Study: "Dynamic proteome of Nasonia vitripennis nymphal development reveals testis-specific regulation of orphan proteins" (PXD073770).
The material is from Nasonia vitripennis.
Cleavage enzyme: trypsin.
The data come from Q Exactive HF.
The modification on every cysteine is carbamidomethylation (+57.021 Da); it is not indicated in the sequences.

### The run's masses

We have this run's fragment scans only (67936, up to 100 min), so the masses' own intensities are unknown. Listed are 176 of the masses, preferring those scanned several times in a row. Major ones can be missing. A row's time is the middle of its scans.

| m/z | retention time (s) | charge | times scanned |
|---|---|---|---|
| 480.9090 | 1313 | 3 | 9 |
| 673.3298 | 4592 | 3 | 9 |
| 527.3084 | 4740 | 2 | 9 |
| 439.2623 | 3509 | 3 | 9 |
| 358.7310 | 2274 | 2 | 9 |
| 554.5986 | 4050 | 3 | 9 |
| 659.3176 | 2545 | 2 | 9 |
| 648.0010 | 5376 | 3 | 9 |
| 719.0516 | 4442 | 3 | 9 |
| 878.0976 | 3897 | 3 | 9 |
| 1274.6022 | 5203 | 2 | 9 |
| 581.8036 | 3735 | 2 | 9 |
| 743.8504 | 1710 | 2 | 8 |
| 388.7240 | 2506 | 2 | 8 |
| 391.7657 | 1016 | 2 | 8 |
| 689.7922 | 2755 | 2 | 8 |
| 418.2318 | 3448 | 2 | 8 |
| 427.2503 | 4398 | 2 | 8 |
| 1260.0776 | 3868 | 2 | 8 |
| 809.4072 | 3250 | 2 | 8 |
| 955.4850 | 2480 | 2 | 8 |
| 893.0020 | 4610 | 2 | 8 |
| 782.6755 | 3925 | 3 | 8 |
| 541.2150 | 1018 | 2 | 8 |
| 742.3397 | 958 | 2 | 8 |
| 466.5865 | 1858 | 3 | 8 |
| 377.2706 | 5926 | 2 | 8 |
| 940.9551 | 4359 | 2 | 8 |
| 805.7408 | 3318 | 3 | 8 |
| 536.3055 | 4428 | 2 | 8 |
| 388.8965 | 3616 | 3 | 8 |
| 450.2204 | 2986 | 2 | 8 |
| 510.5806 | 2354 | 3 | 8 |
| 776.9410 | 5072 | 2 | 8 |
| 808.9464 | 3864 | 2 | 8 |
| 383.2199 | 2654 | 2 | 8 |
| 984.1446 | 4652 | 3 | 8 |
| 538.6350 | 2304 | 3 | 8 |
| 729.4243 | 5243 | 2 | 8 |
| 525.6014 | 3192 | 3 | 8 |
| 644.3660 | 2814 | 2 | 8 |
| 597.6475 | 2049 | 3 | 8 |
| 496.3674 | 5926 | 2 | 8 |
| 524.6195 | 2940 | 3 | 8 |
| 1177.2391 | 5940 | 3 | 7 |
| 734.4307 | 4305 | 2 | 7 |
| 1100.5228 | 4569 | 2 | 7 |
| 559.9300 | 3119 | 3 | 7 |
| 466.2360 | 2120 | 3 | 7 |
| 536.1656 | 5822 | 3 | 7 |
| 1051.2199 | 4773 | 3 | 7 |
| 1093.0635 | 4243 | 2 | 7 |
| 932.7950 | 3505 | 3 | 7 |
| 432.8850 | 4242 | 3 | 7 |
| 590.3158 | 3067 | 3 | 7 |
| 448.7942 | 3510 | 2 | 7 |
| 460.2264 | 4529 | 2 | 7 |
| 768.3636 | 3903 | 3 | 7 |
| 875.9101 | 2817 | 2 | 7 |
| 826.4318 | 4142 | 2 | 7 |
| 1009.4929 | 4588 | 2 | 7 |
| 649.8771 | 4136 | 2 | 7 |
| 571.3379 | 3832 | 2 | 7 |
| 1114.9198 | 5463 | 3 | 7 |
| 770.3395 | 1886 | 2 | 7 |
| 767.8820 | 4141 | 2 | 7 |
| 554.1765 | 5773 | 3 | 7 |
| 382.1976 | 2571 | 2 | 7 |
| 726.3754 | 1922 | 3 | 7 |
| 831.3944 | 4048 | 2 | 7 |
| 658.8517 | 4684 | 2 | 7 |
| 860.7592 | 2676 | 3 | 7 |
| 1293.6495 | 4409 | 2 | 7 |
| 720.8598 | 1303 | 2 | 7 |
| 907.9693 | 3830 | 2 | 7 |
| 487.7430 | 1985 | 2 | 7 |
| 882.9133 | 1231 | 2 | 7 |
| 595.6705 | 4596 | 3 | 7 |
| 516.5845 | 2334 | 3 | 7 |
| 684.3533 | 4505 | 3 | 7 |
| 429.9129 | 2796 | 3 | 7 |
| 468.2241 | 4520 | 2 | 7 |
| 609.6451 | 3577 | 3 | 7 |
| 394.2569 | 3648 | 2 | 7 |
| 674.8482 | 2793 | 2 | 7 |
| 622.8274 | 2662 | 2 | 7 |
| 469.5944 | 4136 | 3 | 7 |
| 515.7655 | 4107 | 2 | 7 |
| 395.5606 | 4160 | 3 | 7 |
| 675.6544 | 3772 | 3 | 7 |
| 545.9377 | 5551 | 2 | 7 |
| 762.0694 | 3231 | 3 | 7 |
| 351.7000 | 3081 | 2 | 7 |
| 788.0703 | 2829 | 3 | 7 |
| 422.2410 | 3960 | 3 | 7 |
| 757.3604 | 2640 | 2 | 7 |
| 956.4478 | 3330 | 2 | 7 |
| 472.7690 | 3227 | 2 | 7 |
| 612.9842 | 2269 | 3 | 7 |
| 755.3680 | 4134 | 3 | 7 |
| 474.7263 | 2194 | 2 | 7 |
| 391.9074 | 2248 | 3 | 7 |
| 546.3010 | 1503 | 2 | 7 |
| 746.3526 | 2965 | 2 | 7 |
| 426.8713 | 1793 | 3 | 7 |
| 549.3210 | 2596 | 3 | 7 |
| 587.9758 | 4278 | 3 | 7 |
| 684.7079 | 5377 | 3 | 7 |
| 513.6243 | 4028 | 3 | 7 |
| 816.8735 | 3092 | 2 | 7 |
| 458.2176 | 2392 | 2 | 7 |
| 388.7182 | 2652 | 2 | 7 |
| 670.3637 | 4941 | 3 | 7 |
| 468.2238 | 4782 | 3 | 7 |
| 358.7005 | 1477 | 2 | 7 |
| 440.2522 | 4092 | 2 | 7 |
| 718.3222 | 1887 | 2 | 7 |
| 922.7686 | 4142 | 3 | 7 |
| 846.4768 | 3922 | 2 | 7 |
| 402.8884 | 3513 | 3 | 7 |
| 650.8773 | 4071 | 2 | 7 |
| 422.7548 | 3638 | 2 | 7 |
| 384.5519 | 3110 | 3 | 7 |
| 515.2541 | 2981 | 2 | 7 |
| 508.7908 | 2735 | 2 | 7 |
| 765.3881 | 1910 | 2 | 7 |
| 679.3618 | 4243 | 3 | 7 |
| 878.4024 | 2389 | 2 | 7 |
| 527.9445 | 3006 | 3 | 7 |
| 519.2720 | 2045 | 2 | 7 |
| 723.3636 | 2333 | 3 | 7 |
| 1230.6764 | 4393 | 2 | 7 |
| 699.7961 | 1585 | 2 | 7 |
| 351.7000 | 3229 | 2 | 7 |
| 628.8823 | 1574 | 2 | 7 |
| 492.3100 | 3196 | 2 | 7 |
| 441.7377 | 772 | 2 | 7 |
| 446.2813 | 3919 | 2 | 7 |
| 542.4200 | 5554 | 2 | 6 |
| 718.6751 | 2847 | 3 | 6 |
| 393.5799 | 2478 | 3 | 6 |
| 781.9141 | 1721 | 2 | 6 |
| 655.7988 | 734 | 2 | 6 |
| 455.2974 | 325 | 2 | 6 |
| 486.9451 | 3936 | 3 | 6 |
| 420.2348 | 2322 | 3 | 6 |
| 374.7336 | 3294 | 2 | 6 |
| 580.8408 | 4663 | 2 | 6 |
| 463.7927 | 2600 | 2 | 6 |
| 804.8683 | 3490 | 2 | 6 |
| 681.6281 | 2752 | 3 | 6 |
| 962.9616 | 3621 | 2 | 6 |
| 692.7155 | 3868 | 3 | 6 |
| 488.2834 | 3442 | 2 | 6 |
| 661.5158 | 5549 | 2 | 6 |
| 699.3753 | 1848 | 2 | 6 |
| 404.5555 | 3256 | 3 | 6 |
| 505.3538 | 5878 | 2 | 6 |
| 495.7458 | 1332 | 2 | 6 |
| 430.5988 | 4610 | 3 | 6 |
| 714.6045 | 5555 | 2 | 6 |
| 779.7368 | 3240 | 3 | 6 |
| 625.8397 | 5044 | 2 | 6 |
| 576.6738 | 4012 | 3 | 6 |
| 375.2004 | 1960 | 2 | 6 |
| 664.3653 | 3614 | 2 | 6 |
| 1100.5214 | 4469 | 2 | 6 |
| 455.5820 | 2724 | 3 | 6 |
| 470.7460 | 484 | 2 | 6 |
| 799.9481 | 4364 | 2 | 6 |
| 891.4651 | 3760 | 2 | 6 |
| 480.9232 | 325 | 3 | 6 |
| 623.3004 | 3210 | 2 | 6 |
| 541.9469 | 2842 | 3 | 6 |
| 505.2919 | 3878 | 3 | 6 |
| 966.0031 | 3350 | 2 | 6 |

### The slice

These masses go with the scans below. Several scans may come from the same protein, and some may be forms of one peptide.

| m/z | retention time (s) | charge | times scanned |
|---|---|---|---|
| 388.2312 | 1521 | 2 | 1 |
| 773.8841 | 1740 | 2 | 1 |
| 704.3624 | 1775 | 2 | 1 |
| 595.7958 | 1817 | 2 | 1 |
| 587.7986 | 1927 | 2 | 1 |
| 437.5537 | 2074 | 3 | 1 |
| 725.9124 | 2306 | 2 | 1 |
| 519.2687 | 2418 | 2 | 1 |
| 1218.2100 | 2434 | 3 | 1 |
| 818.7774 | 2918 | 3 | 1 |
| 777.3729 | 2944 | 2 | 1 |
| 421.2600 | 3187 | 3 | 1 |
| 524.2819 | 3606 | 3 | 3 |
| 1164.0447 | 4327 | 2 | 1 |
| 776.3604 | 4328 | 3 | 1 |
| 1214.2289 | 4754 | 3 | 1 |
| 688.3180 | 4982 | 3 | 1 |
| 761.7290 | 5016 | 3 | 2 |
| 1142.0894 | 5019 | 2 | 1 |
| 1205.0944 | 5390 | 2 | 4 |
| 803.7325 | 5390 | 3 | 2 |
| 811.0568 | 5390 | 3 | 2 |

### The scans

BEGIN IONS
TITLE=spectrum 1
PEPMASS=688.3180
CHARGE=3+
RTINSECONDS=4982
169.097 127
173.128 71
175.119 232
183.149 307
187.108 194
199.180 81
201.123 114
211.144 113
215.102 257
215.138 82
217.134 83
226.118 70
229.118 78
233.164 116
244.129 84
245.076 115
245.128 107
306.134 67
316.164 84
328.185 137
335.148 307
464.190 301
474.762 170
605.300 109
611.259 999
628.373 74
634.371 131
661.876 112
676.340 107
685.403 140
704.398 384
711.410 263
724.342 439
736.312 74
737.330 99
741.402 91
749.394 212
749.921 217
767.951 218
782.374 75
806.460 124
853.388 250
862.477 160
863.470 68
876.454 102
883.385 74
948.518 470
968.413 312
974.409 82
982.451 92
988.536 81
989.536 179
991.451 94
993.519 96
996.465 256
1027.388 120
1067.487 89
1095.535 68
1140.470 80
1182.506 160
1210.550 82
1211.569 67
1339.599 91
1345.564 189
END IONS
ID: VDLFDKYDVDELFECR 99%
Fragment assignments:
| m/z | ion |
|---|---|
| 175.119 | y1 |
| 335.148 | y2 |
| 464.190 | y3 |
| 611.259 | y4 |
| 306.134 | y4^2 |
| 724.342 | y5 |
| 853.388 | y6 |
| 968.413 | y7 |
| 1067.487 | y8 |
| 1182.506 | y9 |
| 1345.564 | y10 |
| 737.330 | y11^2 |
| 215.102 | b2 |
| 328.185 | b3 |
| 996.465 | b8 |
| 1095.535 | b9 |
| 1210.550 | b10 |
| 1339.599 | b11 |
| 187.108 | a2 |
| 201.123 | int(DL-CO) |
| 229.118 | int(DL) |
| 244.129 | int(DK) |
| 245.076 | int(DE) |

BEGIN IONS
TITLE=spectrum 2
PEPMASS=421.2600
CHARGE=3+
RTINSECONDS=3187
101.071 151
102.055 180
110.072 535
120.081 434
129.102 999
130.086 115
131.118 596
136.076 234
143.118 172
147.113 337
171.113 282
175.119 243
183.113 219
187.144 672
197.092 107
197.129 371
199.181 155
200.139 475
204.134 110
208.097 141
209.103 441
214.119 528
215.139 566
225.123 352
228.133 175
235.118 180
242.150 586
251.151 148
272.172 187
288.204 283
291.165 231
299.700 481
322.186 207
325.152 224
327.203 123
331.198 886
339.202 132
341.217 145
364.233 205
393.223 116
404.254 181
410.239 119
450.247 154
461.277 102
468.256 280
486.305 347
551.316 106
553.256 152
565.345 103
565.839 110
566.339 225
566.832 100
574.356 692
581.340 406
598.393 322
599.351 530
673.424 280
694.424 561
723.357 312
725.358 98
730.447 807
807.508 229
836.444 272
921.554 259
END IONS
ID: LQVNILLHPSK 99%
Fragment assignments:
| m/z | ion |
|---|---|
| 147.113 | y1 |
| 331.198 | y3 |
| 468.256 | y4 |
| 581.340 | y5 |
| 694.424 | y6 |
| 807.508 | y7 |
| 404.254 | y7^2 |
| 921.554 | y8 |
| 461.277 | y8^2 |
| 242.150 | b2 |
| 341.217 | b3 |
| 129.102 | y1-H2O |
| 130.086 | y1-NH3 |
| 450.247 | y4-H2O |
| 339.202 | y6-NH3^2 |
| 565.839 | y10-H2O^2 |
| 225.123 | b2-NH3 |
| 551.316 | b5-NH3 |
| 327.203 | int(VNI) |
| 364.233 | int(LLH) |
| 101.071 | immonium Q |
| 110.072 | immonium H |

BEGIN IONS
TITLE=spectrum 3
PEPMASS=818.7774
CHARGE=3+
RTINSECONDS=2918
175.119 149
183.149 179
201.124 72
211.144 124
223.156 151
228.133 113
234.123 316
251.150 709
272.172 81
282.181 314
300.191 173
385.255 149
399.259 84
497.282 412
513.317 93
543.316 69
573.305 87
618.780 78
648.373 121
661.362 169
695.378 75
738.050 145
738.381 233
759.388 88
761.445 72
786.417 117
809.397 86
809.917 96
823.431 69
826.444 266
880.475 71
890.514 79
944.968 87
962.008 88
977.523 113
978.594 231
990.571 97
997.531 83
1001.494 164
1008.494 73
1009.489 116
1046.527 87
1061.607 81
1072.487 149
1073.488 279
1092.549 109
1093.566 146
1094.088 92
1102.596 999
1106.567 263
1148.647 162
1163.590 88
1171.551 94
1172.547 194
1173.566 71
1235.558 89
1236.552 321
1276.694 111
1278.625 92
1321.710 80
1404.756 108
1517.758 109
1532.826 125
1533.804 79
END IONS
ID: IHPLAYQVQQQSATTFKQPLR 99%
Fragment assignments:
| m/z | ion |
|---|---|
| 175.119 | y1 |
| 385.255 | y3 |
| 513.317 | y4 |
| 990.571 | y8 |
| 1061.607 | y9 |
| 1148.647 | y10 |
| 1276.694 | y11 |
| 1404.756 | y12 |
| 1532.826 | y13 |
| 880.475 | y15^2 |
| 962.008 | y16^2 |
| 997.531 | y17^2 |
| 1102.596 | y19^2 |
| 251.150 | b2 |
| 695.378 | b6 |
| 1094.088 | y19-NH3^2 |
| 223.156 | a2 |
| 282.181 | int(PLA) |
| 573.305 | int(PLAYQ) |
Further peaks fit a co-eluting peptide: VSLVYGQM[Oxidation]NEPPGAR/2 at m/z 817.40, with b3 300.191, b4 399.259, y5 497.282, y10 1072.487

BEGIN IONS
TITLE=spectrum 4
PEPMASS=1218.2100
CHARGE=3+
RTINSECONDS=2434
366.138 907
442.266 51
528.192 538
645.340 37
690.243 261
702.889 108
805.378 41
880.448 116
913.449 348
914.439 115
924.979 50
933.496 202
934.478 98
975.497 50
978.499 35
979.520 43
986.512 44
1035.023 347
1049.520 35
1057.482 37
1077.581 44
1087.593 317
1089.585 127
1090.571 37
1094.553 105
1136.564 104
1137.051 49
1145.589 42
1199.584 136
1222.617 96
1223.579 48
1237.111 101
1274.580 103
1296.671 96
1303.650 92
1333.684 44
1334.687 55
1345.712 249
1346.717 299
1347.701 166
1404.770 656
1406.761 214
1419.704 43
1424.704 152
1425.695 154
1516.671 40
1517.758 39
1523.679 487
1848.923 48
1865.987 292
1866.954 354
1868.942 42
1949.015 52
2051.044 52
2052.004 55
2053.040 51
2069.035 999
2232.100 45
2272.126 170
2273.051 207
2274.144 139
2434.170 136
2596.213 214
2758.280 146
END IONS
ID: no peptide assigned

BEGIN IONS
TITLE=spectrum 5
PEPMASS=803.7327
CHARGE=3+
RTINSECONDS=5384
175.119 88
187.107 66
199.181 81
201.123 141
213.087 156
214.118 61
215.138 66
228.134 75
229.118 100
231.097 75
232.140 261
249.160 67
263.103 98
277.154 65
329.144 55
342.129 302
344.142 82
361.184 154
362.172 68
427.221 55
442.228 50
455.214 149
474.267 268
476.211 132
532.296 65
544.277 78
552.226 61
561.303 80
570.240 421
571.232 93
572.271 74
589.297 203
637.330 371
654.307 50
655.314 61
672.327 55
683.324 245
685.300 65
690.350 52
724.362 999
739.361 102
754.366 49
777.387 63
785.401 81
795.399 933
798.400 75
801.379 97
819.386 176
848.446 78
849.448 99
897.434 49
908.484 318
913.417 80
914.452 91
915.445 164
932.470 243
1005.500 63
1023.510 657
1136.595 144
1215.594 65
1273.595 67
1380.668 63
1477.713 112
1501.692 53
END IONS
ID: FDVNITELPDEIDLASYIEGR 99%
Fragment assignments:
| m/z | ion |
|---|---|
| 175.119 | y1 |
| 232.140 | y2 |
| 361.184 | y3 |
| 474.267 | y4 |
| 637.330 | y5 |
| 724.362 | y6 |
| 795.399 | y7 |
| 908.484 | y8 |
| 1023.510 | y9 |
| 1136.595 | y10 |
| 1380.668 | y12 |
| 1477.713 | y13 |
| 739.361 | y13^2 |
| 263.103 | b2 |
| 362.172 | b3 |
| 476.211 | b4 |
| 589.297 | b5 |
| 690.350 | b6 |
| 819.386 | b7 |
| 932.470 | b8 |
| 1273.595 | b11 |
| 1501.692 | b13 |
| 777.387 | y7-H2O |
| 1005.500 | y9-H2O |
| 572.271 | b5-NH3 |
| 801.379 | b7-H2O |
| 914.452 | b8-H2O |
| 915.445 | b8-NH3 |
| 561.303 | a5 |
| 201.123 | int(ID-CO) |
| 213.087 | int(PD) |
| 214.118 | int(VN) |
| 215.138 | int(IT) |
| 228.134 | int(NI) |
| 229.118 | int(ID) |
| 231.097 | int(TE) |
| 249.160 | int(YI-CO) |
| 277.154 | int(YI) |
| 329.144 | int(DVN) |
| 342.129 | int(PDE) |
| 442.228 | int(DVNI) |
| 455.214 | int(ELPD) |
| 570.240 | int(PDEID) |
| 683.324 | int(PDEIDL) |

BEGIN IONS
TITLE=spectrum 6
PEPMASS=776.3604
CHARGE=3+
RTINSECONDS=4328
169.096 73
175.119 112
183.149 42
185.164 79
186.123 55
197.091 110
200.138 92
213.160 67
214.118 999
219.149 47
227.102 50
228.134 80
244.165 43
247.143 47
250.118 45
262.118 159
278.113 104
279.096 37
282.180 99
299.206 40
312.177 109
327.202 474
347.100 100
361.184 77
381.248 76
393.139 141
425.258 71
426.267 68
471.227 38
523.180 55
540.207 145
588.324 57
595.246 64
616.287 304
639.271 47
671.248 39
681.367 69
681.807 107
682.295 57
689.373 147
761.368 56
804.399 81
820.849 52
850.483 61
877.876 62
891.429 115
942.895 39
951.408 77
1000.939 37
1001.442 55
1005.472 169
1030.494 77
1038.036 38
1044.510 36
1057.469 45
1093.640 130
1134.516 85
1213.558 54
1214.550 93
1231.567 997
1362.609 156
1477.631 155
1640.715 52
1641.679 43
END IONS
ID: VNIVFNYDMPENSDTYLHR 99%
Fragment assignments:
| m/z | ion |
|---|---|
| 175.119 | y1 |
| 312.177 | y2 |
| 425.258 | y3 |
| 588.324 | y4 |
| 689.373 | y5 |
| 804.399 | y6 |
| 891.429 | y7 |
| 1005.472 | y8 |
| 1134.516 | y9 |
| 1231.567 | y10 |
| 616.287 | y10^2 |
| 1362.609 | y11 |
| 681.807 | y11^2 |
| 1477.631 | y12 |
| 820.849 | y13^2 |
| 877.876 | y14^2 |
| 951.408 | y15^2 |
| 1000.939 | y16^2 |
| 214.118 | b2 |
| 327.202 | b3 |
| 426.267 | b4 |
| 1213.558 | y10-H2O |
| 1214.550 | y10-NH3 |
| 942.895 | y15-NH3^2 |
| 197.091 | b2-NH3 |
| 186.123 | a2 |
| 299.206 | a3 |
| 185.164 | int(IV-CO) |
| 200.138 | int(NI-CO) |
| 213.160 | int(IV) |
| 219.149 | int(VF-CO) |
| 227.102 | int(PE) |
| 228.134 | int(NI) |
| 247.143 | int(VF) |
| 250.118 | int(NY-CO) |
| 262.118 | int(FN) |
| 278.113 | int(NY) |
| 279.096 | int(YD) |
| 361.184 | int(VFN) |
| 393.139 | int(NYD) |
| 540.207 | int(FNYD) |
| 1001.442 | y16^2 13C |

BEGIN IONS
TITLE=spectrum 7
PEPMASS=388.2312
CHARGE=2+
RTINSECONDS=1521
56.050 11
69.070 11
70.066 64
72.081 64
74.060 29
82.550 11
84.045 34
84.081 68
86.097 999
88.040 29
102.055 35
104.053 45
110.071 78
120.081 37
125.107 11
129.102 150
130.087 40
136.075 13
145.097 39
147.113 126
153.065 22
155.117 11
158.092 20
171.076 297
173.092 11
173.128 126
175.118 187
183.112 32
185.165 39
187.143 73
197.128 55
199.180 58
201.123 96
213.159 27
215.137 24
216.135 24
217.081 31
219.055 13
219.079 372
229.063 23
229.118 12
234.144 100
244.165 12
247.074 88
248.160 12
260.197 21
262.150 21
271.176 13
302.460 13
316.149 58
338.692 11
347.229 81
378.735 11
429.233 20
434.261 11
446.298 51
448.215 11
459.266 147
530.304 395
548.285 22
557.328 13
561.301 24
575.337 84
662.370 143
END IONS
ID: LSEVLSK 98%
Fragment assignments:
| m/z | ion |
|---|---|
| 147.113 | y1 |
| 234.144 | y2 |
| 347.229 | y3 |
| 446.298 | y4 |
| 575.337 | y5 |
| 662.370 | y6 |
| 201.123 | b2 |
| 429.233 | b4 |
| 129.102 | y1-H2O |
| 130.087 | y1-NH3 |
| 216.135 | y2-H2O |
| 215.137 | y4-NH3^2 |
| 557.328 | y5-H2O |
| 183.112 | b2-H2O |
| 173.128 | a2 |
| 185.165 | int(VL-CO) |
| 213.159 | int(VL) |
| 217.081 | int(SE) |
| 229.118 | int(EV) |
| 316.149 | int(SEV) |
| 72.081 | immonium V |
| 84.045 | immonium E-H2O |
| 84.081 | immonium K-NH3 |
| 86.097 | immonium L/I |
| 102.055 | immonium E |

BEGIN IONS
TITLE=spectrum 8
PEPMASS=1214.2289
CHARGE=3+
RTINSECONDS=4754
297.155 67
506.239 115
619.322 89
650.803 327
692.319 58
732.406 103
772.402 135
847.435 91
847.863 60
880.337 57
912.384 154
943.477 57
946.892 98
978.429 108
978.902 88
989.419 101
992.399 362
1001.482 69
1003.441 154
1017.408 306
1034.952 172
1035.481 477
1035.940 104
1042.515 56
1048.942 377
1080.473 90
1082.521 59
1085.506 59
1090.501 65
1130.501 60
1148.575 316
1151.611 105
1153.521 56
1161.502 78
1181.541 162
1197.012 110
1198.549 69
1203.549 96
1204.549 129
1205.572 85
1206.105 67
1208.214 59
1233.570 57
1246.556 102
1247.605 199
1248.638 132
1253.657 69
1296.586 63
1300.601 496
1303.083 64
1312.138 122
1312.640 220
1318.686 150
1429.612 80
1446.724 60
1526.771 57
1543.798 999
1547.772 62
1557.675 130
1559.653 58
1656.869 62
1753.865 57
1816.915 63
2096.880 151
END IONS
ID: AISDCGFEHPSEVQHECIPQAVLGMDILCQAK picked at isotope +1 99%
Fragment assignments:
| m/z | ion |
|---|---|
| 506.239 | y4 |
| 619.322 | y5 |
| 732.406 | y6 |
| 847.435 | y7 |
| 1148.575 | y10 |
| 1318.686 | y12 |
| 1543.798 | y14 |
| 772.402 | y14^2 |
| 1656.869 | y15 |
| 1816.915 | y16 |
| 1312.138 | y23^2 |
| 1017.408 | b9 |
| 1429.612 | b13 |
| 1557.675 | b14 |
| 847.863 | b15^2 |
| 912.384 | b16^2 |
| 992.399 | b17^2 |
| 2096.880 | b18 |
| 1048.942 | b18^2 |
| 1161.502 | b20^2 |
| 1197.012 | b21^2 |
| 1246.556 | b22^2 |
| 1303.083 | b23^2 |
| 1526.771 | y14-NH3 |
| 989.419 | a9 |
| 1208.214 | precursor-NH3^3 |
| 297.155 | int(PQA) |
| 1312.640 | y23^2 13C |

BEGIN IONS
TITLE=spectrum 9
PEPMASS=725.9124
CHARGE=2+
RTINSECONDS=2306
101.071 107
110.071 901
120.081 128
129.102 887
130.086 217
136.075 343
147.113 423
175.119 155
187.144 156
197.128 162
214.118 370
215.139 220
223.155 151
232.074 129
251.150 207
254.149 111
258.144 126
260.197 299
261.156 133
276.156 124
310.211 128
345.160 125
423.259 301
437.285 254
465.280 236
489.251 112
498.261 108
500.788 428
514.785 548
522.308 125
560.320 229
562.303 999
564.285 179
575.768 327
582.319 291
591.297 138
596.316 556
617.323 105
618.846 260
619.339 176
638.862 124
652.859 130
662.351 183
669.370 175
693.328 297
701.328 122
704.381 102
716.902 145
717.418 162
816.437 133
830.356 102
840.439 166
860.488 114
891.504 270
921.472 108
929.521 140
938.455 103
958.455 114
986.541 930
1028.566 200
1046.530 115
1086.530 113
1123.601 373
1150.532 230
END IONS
ID: LTLHGLQQHYLK 50%; alternatively LTLHGLQQHYIK 50%
I/L variants: identical fragment masses.
Fragment assignments, taking the likeliest candidate:
| m/z | ion |
|---|---|
| 147.113 | y1 |
| 260.197 | y2 |
| 423.259 | y3 |
| 560.320 | y4 |
| 816.437 | y6 |
| 929.521 | y7 |
| 986.541 | y8 |
| 1123.601 | y9 |
| 562.303 | y9^2 |
| 618.846 | y10^2 |
| 669.370 | y11^2 |
| 215.139 | b2 |
| 465.280 | b4 |
| 522.308 | b5 |
| 891.504 | b8 |
| 1028.566 | b9 |
| 514.785 | b9^2 |
| 596.316 | b10^2 |
| 652.859 | b11^2 |
| 129.102 | y1-H2O |
| 130.086 | y1-NH3 |
| 197.128 | b2-H2O |
| 310.211 | b3-H2O |
| 187.144 | a2 |
| 437.285 | a4 |
| 716.902 | precursor-H2O^2 |
| 223.155 | int(LH-CO) |
| 251.150 | int(LH) |
| 101.071 | immonium Q |
| 110.071 | immonium H |
| 136.075 | immonium Y |

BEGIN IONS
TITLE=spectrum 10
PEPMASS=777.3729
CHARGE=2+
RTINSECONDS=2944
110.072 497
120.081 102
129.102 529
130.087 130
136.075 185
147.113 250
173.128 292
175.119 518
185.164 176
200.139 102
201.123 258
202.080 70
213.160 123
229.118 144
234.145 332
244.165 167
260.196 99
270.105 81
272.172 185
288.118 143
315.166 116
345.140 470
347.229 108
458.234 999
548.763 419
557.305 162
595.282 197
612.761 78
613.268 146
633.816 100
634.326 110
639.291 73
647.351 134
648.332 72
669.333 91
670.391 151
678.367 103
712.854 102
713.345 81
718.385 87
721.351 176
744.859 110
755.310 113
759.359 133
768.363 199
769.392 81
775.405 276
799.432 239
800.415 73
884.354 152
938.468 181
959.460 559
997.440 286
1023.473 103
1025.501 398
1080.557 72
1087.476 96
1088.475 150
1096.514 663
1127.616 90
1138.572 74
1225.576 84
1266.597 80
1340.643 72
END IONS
ID: [Acetyl]-SSAGLHCELVPADR 99%
Fragment assignments:
| m/z | ion |
|---|---|
| 175.119 | y1 |
| 458.234 | y4 |
| 557.305 | y5 |
| 670.391 | y6 |
| 799.432 | y7 |
| 959.460 | y8 |
| 633.816 | y11^2 |
| 669.333 | y12^2 |
| 712.854 | y13^2 |
| 288.118 | b3 |
| 345.140 | b4 |
| 595.282 | b6 |
| 755.310 | b7 |
| 884.354 | b8 |
| 997.440 | b9 |
| 1096.514 | b10 |
| 548.763 | b10^2 |
| 270.105 | b3-H2O |
| 768.363 | precursor-H2O^2 |
| 185.164 | int(LV-CO) |
| 213.160 | int(LV) |
| 110.072 | immonium H |

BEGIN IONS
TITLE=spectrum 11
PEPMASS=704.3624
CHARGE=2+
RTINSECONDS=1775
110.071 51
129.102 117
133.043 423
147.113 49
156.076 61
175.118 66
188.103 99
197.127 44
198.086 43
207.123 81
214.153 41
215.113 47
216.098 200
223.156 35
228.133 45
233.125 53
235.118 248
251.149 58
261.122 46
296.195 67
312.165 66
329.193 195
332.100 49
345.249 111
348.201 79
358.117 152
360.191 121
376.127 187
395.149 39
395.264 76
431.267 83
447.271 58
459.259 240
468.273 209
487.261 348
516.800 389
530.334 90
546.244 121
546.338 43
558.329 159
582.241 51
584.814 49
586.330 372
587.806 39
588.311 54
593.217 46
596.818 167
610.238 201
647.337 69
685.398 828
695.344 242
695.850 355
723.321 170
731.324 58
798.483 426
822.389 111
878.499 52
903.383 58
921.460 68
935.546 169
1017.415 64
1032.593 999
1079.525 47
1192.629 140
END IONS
ID: NTCPHIVVGTPGR 99%
Fragment assignments:
| m/z | ion |
|---|---|
| 175.118 | y1 |
| 329.193 | y3 |
| 487.261 | y5 |
| 586.330 | y6 |
| 685.398 | y7 |
| 798.483 | y8 |
| 935.546 | y9 |
| 468.273 | y9^2 |
| 1032.593 | y10 |
| 516.800 | y10^2 |
| 1192.629 | y11 |
| 596.818 | y11^2 |
| 647.337 | y12^2 |
| 216.098 | b2 |
| 376.127 | b3 |
| 610.238 | b5 |
| 723.321 | b6 |
| 822.389 | b7 |
| 921.460 | b8 |
| 1079.525 | b10 |
| 215.113 | y2-NH3 |
| 312.165 | y3-NH3 |
| 587.806 | y11-H2O^2 |
| 198.086 | b2-H2O |
| 358.117 | b3-H2O |
| 593.217 | b5-NH3 |
| 188.103 | a2 |
| 582.241 | a5 |
| 695.850 | precursor-NH3^2 |
| 207.123 | int(PH-CO) |
| 223.156 | int(HI-CO) |
| 235.118 | int(PH) |
| 251.149 | int(HI) |
| 348.201 | int(PHI) |
| 395.149 | int(CPH) |
| 447.271 | int(PHIV) |
| 546.338 | int(PHIVV) |
| 110.071 | immonium H |
| 133.043 | immonium C(cam) |
| 588.311 | y11-H2O^2 13C |

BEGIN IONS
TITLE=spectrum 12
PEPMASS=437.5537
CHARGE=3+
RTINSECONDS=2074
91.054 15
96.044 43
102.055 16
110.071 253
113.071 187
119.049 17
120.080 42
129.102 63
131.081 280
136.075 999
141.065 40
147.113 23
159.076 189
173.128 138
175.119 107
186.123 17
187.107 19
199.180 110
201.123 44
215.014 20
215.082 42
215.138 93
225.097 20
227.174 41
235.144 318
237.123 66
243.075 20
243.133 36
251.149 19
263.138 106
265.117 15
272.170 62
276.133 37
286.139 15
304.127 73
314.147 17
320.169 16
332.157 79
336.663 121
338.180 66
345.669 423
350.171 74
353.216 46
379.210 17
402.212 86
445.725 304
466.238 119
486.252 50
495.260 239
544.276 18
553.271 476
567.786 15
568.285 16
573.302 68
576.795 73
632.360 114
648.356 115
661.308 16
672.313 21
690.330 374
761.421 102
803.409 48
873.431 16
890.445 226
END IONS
ID: GTYVSIHSSGFR 99%
Fragment assignments:
| m/z | ion |
|---|---|
| 175.119 | y1 |
| 379.210 | y3 |
| 466.238 | y4 |
| 553.271 | y5 |
| 690.330 | y6 |
| 345.669 | y6^2 |
| 803.409 | y7 |
| 402.212 | y7^2 |
| 890.445 | y8 |
| 445.725 | y8^2 |
| 495.260 | y9^2 |
| 576.795 | y10^2 |
| 159.076 | b2 |
| 672.313 | y6-H2O |
| 336.663 | y6-H2O^2 |
| 873.431 | y8-NH3 |
| 486.252 | y9-H2O^2 |
| 567.786 | y10-H2O^2 |
| 568.285 | y10-NH3^2 |
| 141.065 | b2-H2O |
| 304.127 | b3-H2O |
| 131.081 | a2 |
| 173.128 | int(SI-CO) |
| 187.107 | int(VS) |
| 201.123 | int(SI) |
| 225.097 | int(HS) |
| 235.144 | int(YV-CO) |
| 237.123 | int(TY-CO) |
| 251.149 | int(IH) |
| 263.138 | int(YV) |
| 265.117 | int(TY) |
| 320.169 | int(SIH-H2O) |
| 332.157 | int(YVS-H2O) |
| 338.180 | int(SIH) |
| 350.171 | int(YVS) |
| 110.071 | immonium H |
| 120.080 | immonium F |
| 136.075 | immonium Y |

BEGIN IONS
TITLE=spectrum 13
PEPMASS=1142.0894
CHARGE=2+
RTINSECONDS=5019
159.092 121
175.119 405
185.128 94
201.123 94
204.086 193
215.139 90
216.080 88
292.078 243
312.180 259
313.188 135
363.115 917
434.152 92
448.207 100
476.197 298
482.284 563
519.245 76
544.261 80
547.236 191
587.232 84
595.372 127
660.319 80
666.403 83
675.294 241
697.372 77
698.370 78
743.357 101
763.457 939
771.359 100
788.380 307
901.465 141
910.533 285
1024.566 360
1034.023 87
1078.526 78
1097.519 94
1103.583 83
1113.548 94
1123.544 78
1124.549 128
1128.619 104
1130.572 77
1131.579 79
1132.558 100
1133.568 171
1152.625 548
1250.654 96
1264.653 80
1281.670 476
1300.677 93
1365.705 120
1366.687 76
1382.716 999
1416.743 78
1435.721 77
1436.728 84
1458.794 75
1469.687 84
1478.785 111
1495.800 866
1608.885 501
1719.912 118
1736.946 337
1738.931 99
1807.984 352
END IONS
ID: CMALAQLLTEQNFPAIGIHR 99%
Fragment assignments:
| m/z | ion |
|---|---|
| 175.119 | y1 |
| 312.180 | y2 |
| 482.284 | y4 |
| 595.372 | y5 |
| 666.403 | y6 |
| 763.457 | y7 |
| 910.533 | y8 |
| 1024.566 | y9 |
| 1152.625 | y10 |
| 1281.670 | y11 |
| 1382.716 | y12 |
| 1495.800 | y13 |
| 1608.885 | y14 |
| 1736.946 | y15 |
| 1807.984 | y16 |
| 292.078 | b2 |
| 363.115 | b3 |
| 476.197 | b4 |
| 547.236 | b5 |
| 675.294 | b6 |
| 788.380 | b7 |
| 901.465 | b8 |
| 1264.653 | y11-NH3 |
| 1478.785 | y13-NH3 |
| 1719.912 | y15-NH3 |
| 771.359 | b7-NH3 |
| 1113.548 | b10-H2O |
| 448.207 | a4 |
| 519.245 | a5 |
| 1133.568 | precursor-NH3^2 |
| 185.128 | int(AL) |
| 215.139 | int(LT) |
| 313.188 | int(LAQ) |

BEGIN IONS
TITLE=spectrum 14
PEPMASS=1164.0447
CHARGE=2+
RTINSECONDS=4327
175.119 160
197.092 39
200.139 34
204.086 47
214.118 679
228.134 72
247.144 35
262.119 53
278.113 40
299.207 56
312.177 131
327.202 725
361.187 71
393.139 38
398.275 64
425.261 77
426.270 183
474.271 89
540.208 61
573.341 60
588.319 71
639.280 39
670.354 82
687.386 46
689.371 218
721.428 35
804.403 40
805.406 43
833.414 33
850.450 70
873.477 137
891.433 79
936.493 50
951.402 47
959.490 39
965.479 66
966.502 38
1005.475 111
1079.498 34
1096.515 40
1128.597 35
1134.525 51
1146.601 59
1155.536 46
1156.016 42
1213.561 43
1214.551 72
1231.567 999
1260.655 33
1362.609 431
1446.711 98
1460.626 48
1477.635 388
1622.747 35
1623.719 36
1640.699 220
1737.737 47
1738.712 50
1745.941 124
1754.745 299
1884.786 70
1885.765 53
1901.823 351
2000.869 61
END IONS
The same neutral mass as scan 6, at another charge and at about the same time. Shared peaks include scan 6's y6, y7, y8, y9, y10, y11, y12 and y15^2.
ID: VNIVFNYDMPENSDTYLHR 99%
Fragment assignments:
| m/z | ion |
|---|---|
| 175.119 | y1 |
| 312.177 | y2 |
| 425.261 | y3 |
| 588.319 | y4 |
| 689.371 | y5 |
| 804.403 | y6 |
| 891.433 | y7 |
| 1005.475 | y8 |
| 1134.525 | y9 |
| 1231.567 | y10 |
| 1362.609 | y11 |
| 1477.635 | y12 |
| 1640.699 | y13 |
| 1754.745 | y14 |
| 1901.823 | y15 |
| 951.402 | y15^2 |
| 2000.869 | y16 |
| 214.118 | b2 |
| 327.202 | b3 |
| 426.270 | b4 |
| 573.341 | b5 |
| 687.386 | b6 |
| 850.450 | b7 |
| 965.479 | b8 |
| 1096.515 | b9 |
| 1213.561 | y10-H2O |
| 1214.551 | y10-NH3 |
| 1460.626 | y12-NH3 |
| 1737.737 | y14-NH3 |
| 197.092 | b2-NH3 |
| 670.354 | b6-NH3 |
| 833.414 | b7-NH3 |
| 1079.498 | b9-NH3 |
| 1884.786 | b16-H2O |
| 299.207 | a3 |
| 398.275 | a4 |
| 1155.536 | precursor-NH3^2 |
| 200.139 | int(NI-CO) |
| 228.134 | int(NI) |
| 247.144 | int(VF) |
| 262.119 | int(FN) |
| 278.113 | int(NY) |
| 361.187 | int(VFN) |
| 393.139 | int(NYD) |
| 474.271 | int(NIVF) |
| 540.208 | int(FNYD) |

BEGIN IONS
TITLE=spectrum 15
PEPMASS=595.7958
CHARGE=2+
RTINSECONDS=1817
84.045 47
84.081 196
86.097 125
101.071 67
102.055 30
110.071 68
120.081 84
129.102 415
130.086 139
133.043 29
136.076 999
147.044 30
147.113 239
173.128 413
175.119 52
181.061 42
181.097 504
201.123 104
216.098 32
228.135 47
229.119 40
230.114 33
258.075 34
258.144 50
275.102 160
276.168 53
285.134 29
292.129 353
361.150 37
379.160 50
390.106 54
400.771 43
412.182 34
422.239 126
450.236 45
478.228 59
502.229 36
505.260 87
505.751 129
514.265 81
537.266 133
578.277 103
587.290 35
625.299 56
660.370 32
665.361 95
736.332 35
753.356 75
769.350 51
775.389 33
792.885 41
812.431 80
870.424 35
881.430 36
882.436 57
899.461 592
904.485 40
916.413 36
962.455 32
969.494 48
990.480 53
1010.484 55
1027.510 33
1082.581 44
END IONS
ID: YQSFKDFQK 99%
Fragment assignments:
| m/z | ion |
|---|---|
| 147.113 | y1 |
| 422.239 | y3 |
| 537.266 | y4 |
| 665.361 | y5 |
| 812.431 | y6 |
| 899.461 | y7 |
| 450.236 | y7^2 |
| 514.265 | y8^2 |
| 292.129 | b2 |
| 379.160 | b3 |
| 769.350 | b6 |
| 916.413 | b7 |
| 129.102 | y1-H2O |
| 130.086 | y1-NH3 |
| 258.144 | y2-NH3 |
| 882.436 | y7-NH3 |
| 1010.484 | y8-NH3 |
| 505.260 | y8-H2O^2 |
| 505.751 | y8-NH3^2 |
| 275.102 | b2-NH3 |
| 361.150 | b3-H2O |
| 216.098 | int(QS) |
| 276.168 | int(FK) |
| 478.228 | int(SFKD) |
| 84.045 | immonium Q-NH3 |
| 84.081 | immonium K-NH3 |
| 101.071 | immonium Q |
| 120.081 | immonium F |
| 136.076 | immonium Y |

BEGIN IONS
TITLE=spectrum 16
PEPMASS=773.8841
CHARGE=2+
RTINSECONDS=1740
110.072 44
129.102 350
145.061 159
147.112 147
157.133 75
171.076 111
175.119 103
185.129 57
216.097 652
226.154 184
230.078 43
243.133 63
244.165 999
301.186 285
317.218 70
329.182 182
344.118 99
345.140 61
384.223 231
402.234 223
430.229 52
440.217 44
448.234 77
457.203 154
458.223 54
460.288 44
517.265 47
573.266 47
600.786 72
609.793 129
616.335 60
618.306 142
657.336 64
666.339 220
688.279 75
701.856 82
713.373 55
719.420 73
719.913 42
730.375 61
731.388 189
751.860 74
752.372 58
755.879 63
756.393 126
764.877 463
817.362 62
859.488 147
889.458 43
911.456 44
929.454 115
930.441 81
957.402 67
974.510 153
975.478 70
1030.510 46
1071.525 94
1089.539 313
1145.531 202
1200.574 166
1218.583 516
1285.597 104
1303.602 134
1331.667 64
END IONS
ID: SGAIEDDKLTDGTPK 99%
Fragment assignments:
| m/z | ion |
|---|---|
| 147.112 | y1 |
| 244.165 | y2 |
| 402.234 | y4 |
| 517.265 | y5 |
| 618.306 | y6 |
| 731.388 | y7 |
| 859.488 | y8 |
| 974.510 | y9 |
| 1089.539 | y10 |
| 1218.583 | y11 |
| 609.793 | y11^2 |
| 1331.667 | y12 |
| 666.339 | y12^2 |
| 701.856 | y13^2 |
| 145.061 | b2 |
| 216.097 | b3 |
| 329.182 | b4 |
| 458.223 | b5 |
| 688.279 | b7 |
| 929.454 | b9 |
| 1030.510 | b10 |
| 1145.531 | b11 |
| 573.266 | b11^2 |
| 1303.602 | b13 |
| 129.102 | y1-H2O |
| 226.154 | y2-H2O |
| 384.223 | y4-H2O |
| 1071.525 | y10-H2O |
| 1200.574 | y11-H2O |
| 600.786 | y11-H2O^2 |
| 657.336 | y12-H2O^2 |
| 440.217 | b5-H2O |
| 1285.597 | b13-H2O |
| 301.186 | a4 |
| 430.229 | a5 |
| 764.877 | precursor-H2O^2 |
| 157.133 | int(AI-CO) |
| 185.129 | int(AI) |
| 243.133 | int(IE) |

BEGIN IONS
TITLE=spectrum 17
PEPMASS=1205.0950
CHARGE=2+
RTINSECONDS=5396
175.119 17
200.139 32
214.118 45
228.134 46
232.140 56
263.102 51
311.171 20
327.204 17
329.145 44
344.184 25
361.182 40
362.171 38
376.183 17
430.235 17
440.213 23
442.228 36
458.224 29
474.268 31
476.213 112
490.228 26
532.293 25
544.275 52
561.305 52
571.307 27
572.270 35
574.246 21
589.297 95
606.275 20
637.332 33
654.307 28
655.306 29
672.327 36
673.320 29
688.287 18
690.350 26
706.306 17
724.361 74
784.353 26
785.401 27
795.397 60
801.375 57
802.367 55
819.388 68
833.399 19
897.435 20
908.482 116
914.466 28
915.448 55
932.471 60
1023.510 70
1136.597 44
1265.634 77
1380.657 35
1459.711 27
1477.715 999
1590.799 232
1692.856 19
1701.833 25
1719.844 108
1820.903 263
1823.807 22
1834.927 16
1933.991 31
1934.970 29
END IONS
Same neutral mass as scan 5, at another charge and at about the same time. The peaks in common include scan 5's y5, y6, y7, y8, y9, y10, y12 and y13.
ID: FDVNITELPDEIDLASYIEGR 99%
Fragment assignments:
| m/z | ion |
|---|---|
| 175.119 | y1 |
| 232.140 | y2 |
| 361.182 | y3 |
| 474.268 | y4 |
| 637.332 | y5 |
| 724.361 | y6 |
| 795.397 | y7 |
| 908.482 | y8 |
| 1023.510 | y9 |
| 1136.597 | y10 |
| 1265.634 | y11 |
| 1380.657 | y12 |
| 1477.715 | y13 |
| 1590.799 | y14 |
| 1719.844 | y15 |
| 1820.903 | y16 |
| 263.102 | b2 |
| 362.171 | b3 |
| 476.213 | b4 |
| 589.297 | b5 |
| 690.350 | b6 |
| 819.388 | b7 |
| 932.471 | b8 |
| 1459.711 | y13-H2O |
| 1701.833 | y15-H2O |
| 572.270 | b5-NH3 |
| 673.320 | b6-NH3 |
| 801.375 | b7-H2O |
| 802.367 | b7-NH3 |
| 914.466 | b8-H2O |
| 915.448 | b8-NH3 |
| 561.305 | a5 |
| 200.139 | int(NI-CO) |
| 214.118 | int(VN) |
| 228.134 | int(NI) |
| 327.204 | int(VNI) |
| 329.145 | int(DVN) |
| 344.184 | int(ITE) |
| 442.228 | int(DVNI) |
| 458.224 | int(NITE) |

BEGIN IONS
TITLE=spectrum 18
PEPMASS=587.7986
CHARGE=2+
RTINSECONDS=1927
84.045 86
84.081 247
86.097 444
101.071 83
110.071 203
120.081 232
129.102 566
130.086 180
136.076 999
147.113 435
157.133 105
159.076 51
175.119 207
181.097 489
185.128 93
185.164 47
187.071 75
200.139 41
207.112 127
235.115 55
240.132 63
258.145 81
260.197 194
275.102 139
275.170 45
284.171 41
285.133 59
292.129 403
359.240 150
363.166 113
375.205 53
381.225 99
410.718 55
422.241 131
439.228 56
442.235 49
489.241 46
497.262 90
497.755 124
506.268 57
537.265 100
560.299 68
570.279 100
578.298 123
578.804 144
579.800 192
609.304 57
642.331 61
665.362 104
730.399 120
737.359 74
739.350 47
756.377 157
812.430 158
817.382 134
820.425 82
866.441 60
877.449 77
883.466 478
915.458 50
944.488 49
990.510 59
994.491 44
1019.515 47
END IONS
ID: YQAFKDFQK 99%
Fragment assignments:
| m/z | ion |
|---|---|
| 147.113 | y1 |
| 275.170 | y2 |
| 422.241 | y3 |
| 537.265 | y4 |
| 665.362 | y5 |
| 812.430 | y6 |
| 883.466 | y7 |
| 442.235 | y7^2 |
| 506.268 | y8^2 |
| 292.129 | b2 |
| 363.166 | b3 |
| 129.102 | y1-H2O |
| 130.086 | y1-NH3 |
| 258.145 | y2-NH3 |
| 866.441 | y7-NH3 |
| 994.491 | y8-NH3 |
| 497.262 | y8-H2O^2 |
| 497.755 | y8-NH3^2 |
| 275.102 | b2-NH3 |
| 84.045 | immonium Q-NH3 |
| 84.081 | immonium K-NH3 |
| 101.071 | immonium Q |
| 120.081 | immonium F |
| 136.076 | immonium Y |

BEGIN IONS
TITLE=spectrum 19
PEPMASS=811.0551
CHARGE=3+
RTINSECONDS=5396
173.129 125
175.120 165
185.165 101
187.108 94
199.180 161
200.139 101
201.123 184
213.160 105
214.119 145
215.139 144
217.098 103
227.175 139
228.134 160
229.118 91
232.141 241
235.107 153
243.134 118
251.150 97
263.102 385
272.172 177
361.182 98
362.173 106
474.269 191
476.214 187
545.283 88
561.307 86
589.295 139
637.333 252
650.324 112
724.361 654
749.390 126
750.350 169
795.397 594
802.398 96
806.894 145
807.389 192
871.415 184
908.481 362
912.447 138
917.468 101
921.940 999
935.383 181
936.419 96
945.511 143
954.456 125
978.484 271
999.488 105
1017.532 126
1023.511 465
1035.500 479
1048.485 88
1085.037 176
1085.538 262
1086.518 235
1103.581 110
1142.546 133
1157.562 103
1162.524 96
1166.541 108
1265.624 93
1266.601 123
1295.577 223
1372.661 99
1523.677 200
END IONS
Against scan 5, the neutral mass is about 21.97 Da heavier. Recurring here: scan 5's y2, y3, y4, y5, y6, y7, y8 and y9. Shifted by that mass, divided by the ion's charge: that scan's b11 to 1295.577, b13 to 1523.677, y13^2 to 750.350.
ID: FDVNITELPDEIDLASYIEGR and a sodium ion in place of a proton (+21.982 Da), position not fixed by the fragments 90%
Fragment assignments:
| m/z | ion |
|---|---|
| 175.120 | y1 |
| 232.141 | y2 |
| 361.182 | y3 |
| 474.269 | y4 |
| 637.333 | y5 |
| 724.361 | y6 |
| 795.397 | y7 |
| 908.481 | y8 |
| 1023.511 | y9 |
| 1265.624 | y11 |
| 750.350 | y13^2 |
| 806.894 | y14^2 |
| 871.415 | y15^2 |
| 921.940 | y16^2 |
| 978.484 | y17^2 |
| 1035.500 | y18^2 |
| 1085.037 | y19^2 |
| 1142.546 | y20^2 |
| 263.102 | b2 |
| 362.173 | b3 |
| 476.214 | b4 |
| 589.295 | b5 |
| 1166.541 | b10 |
| 1295.577 | b11 |
| 1523.677 | b13 |
| 235.107 | a2 |
| 200.139 | int(NI-CO) |
| 201.123 | int(ID-CO) |
| 214.119 | int(VN) |
| 215.139 | int(IT) |
| 228.134 | int(NI) |
| 229.118 | int(ID) |
| 243.134 | int(EL) |
| 807.389 | y14^2 13C |
| 1085.538 | y19^2 13C |

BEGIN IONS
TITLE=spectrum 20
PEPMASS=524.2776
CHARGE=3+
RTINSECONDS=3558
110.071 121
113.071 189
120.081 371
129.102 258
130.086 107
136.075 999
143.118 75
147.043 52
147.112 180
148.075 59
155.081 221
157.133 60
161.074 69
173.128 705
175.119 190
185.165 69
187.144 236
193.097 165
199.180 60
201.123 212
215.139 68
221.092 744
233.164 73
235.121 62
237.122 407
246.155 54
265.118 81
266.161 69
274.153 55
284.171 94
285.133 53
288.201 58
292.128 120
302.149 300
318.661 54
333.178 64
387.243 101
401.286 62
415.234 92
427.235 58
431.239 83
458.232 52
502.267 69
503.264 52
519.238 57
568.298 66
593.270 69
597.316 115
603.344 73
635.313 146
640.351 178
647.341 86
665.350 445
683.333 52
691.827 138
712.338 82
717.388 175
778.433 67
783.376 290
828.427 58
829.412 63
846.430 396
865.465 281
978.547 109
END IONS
ID: YGAPGFISLPHFHK 99%
Fragment assignments:
| m/z | ion |
|---|---|
| 147.112 | y1 |
| 284.171 | y2 |
| 431.239 | y3 |
| 568.298 | y4 |
| 665.350 | y5 |
| 333.178 | y5^2 |
| 778.433 | y6 |
| 865.465 | y7 |
| 978.547 | y8 |
| 640.351 | y11^2 |
| 427.235 | y11^3 |
| 221.092 | b2 |
| 292.128 | b3 |
| 593.270 | b6 |
| 129.102 | y1-H2O |
| 130.086 | y1-NH3 |
| 266.161 | y2-H2O |
| 193.097 | a2 |
| 155.081 | int(PG) |
| 173.128 | int(IS-CO) |
| 201.123 | int(IS) |
| 285.133 | int(HF) |
| 302.149 | int(PGF) |
| 415.234 | int(PGFI) |
| 502.267 | int(PGFIS) |
| 110.071 | immonium H |
| 120.081 | immonium F |
| 136.075 | immonium Y |

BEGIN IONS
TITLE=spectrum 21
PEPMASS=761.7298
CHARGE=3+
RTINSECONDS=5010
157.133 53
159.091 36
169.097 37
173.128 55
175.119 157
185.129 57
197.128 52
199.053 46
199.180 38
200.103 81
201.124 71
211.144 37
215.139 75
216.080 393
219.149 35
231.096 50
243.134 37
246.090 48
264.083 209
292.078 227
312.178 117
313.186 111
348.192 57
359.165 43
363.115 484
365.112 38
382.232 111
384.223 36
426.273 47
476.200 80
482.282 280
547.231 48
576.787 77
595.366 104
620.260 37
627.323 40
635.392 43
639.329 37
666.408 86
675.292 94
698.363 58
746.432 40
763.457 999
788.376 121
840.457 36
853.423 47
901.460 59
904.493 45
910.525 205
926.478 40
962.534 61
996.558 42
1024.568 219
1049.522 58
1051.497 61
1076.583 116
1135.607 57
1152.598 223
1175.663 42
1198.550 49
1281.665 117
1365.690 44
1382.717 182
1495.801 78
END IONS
The same neutral mass as scan 13, at another charge and at about the same time. Recurring here: that scan's y5, y6, y7, y8, y9, y11, y12 and y13.
ID: CMALAQLLTEQNFPAIGIHR 99%
Fragment assignments:
| m/z | ion |
|---|---|
| 175.119 | y1 |
| 312.178 | y2 |
| 482.282 | y4 |
| 595.366 | y5 |
| 666.408 | y6 |
| 763.457 | y7 |
| 382.232 | y7^2 |
| 910.525 | y8 |
| 1024.568 | y9 |
| 1281.665 | y11 |
| 1382.717 | y12 |
| 1495.801 | y13 |
| 904.493 | y16^2 |
| 996.558 | y18^2 |
| 292.078 | b2 |
| 363.115 | b3 |
| 476.200 | b4 |
| 547.231 | b5 |
| 675.292 | b6 |
| 788.376 | b7 |
| 901.460 | b8 |
| 746.432 | y7-NH3 |
| 1135.607 | y10-NH3 |
| 1365.690 | y12-NH3 |
| 264.083 | a2 |
| 157.133 | int(AL-CO) |
| 169.097 | int(PA) |
| 185.129 | int(AL) |
| 197.128 | int(LT-H2O) |
| 200.103 | int(AQ) |
| 215.139 | int(LT) |
| 231.096 | int(TE) |
| 313.186 | int(LAQ) |
| 384.223 | int(ALAQ) |
| 426.273 | int(LAQL) |

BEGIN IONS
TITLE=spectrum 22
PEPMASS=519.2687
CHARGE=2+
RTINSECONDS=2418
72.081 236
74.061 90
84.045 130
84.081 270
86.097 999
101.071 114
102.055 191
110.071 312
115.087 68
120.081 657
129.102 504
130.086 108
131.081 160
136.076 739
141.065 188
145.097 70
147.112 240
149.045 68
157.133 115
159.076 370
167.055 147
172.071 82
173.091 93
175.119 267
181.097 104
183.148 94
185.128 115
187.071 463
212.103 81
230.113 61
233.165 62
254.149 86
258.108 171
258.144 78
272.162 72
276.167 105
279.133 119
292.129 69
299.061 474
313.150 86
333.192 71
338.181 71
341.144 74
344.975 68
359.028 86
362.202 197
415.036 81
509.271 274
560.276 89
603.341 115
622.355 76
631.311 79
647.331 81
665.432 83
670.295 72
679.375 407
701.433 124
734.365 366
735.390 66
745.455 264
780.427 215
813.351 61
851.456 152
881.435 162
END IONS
ID: ADATGIFSQK 99%
Fragment assignments:
| m/z | ion |
|---|---|
| 147.112 | y1 |
| 362.202 | y3 |
| 509.271 | y4 |
| 622.355 | y5 |
| 679.375 | y6 |
| 780.427 | y7 |
| 851.456 | y8 |
| 187.071 | b2 |
| 258.108 | b3 |
| 129.102 | y1-H2O |
| 130.086 | y1-NH3 |
| 258.144 | y2-NH3 |
| 341.144 | b4-H2O |
| 159.076 | a2 |
| 230.113 | a3 |
| 254.149 | int(TGI-H2O) |
| 272.162 | int(TGI) |
| 74.061 | immonium T |
| 84.045 | immonium Q-NH3 |
| 84.081 | immonium K-NH3 |
| 86.097 | immonium L/I |
| 101.071 | immonium Q |
| 120.081 | immonium F |

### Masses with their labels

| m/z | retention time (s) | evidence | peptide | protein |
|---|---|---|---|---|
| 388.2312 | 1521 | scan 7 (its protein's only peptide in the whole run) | LSEVLSK | Uncharacterized protein (A0A7M7H378) (rests on one peptide) |
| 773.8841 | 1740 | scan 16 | SGAIEDDKLTDGTPK | Uncharacterized protein (A0A7M7Q1G6) |
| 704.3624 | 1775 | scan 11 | NTCPHIVVGTPGR | RNA helicase (A0A7M7QR09) |
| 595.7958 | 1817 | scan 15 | YQSFKDFQK | RNA helicase (A0A7M7QR09) |
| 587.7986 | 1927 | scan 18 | YQAFKDFQK | a variant or close relative of RNA helicase (A0A7M7QR09) |
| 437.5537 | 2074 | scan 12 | GTYVSIHSSGFR | RNA helicase (A0A7M7QR09) |
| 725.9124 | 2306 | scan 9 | LTLHGLQQHYLK (I or L uncertain) | RNA helicase (A0A7M7QR09) |
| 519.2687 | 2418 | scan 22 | ADATGIFSQK | aralkylamine N-acetyltransferase (A0A7M7GCH0) |
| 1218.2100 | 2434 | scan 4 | unknown | - |
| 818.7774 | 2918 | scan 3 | IHPLAYQVQQQSATTFKQPLR | Casein kinase II subunit beta (A0A7M7QVA1) |
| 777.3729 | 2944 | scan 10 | [Acetyl]-SSAGLHCELVPADR | aralkylamine N-acetyltransferase (A0A7M7GCH0) |
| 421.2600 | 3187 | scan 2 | LQVNILLHPSK | Uncharacterized protein (A0A7M7Q1G6) |
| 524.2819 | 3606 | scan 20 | YGAPGFISLPHFHK | Uncharacterized protein (A0A7M7Q1G6) |
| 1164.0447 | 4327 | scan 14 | VNIVFNYDMPENSDTYLHR | RNA helicase (A0A7M7QR09) |
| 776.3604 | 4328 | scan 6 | VNIVFNYDMPENSDTYLHR | RNA helicase (A0A7M7QR09) |
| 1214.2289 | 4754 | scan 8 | AISDCGFEHPSEVQHECIPQAVLGMDILCQAK picked at isotope +1 | a variant or close relative of RNA helicase (A0A7M7QR09) |
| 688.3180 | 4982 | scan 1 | VDLFDKYDVDELFECR | aralkylamine N-acetyltransferase (A0A7M7GCH0) |
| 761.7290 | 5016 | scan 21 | CMALAQLLTEQNFPAIGIHR | RNA helicase (A0A7M7QR09) |
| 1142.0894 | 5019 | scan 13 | CMALAQLLTEQNFPAIGIHR | RNA helicase (A0A7M7QR09) |
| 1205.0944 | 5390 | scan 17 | FDVNITELPDEIDLASYIEGR | RNA helicase (A0A7M7QR09) |
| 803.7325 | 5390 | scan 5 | FDVNITELPDEIDLASYIEGR | RNA helicase (A0A7M7QR09) |
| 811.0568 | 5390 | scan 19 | FDVNITELPDEIDLASYIEGR and a sodium ion in place of a proton (+21.982 Da), position not fixed by the fragments | RNA helicase (A0A7M7QR09) |

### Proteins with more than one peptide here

- Scans 1, 10 and 22: 3 peptides of aralkylamine N-acetyltransferase (100117960, A0A7M7GCH0). These scans cover residues 2-15, 115-130 and 165-174 of its 213 residues.
- Scans 2, 16 and 20: 3 peptides of Uncharacterized protein (A0A7M7Q1G6). These scans cover residues 379-392, 431-441 and 536-550 of its 579 residues.
- Scans 5, 6, 8, 9, 11, 12, 13, 14, 15, 17, 18, 19 and 21: 9 peptides of RNA helicase (100113749, A0A7M7QR09) or of its close relatives.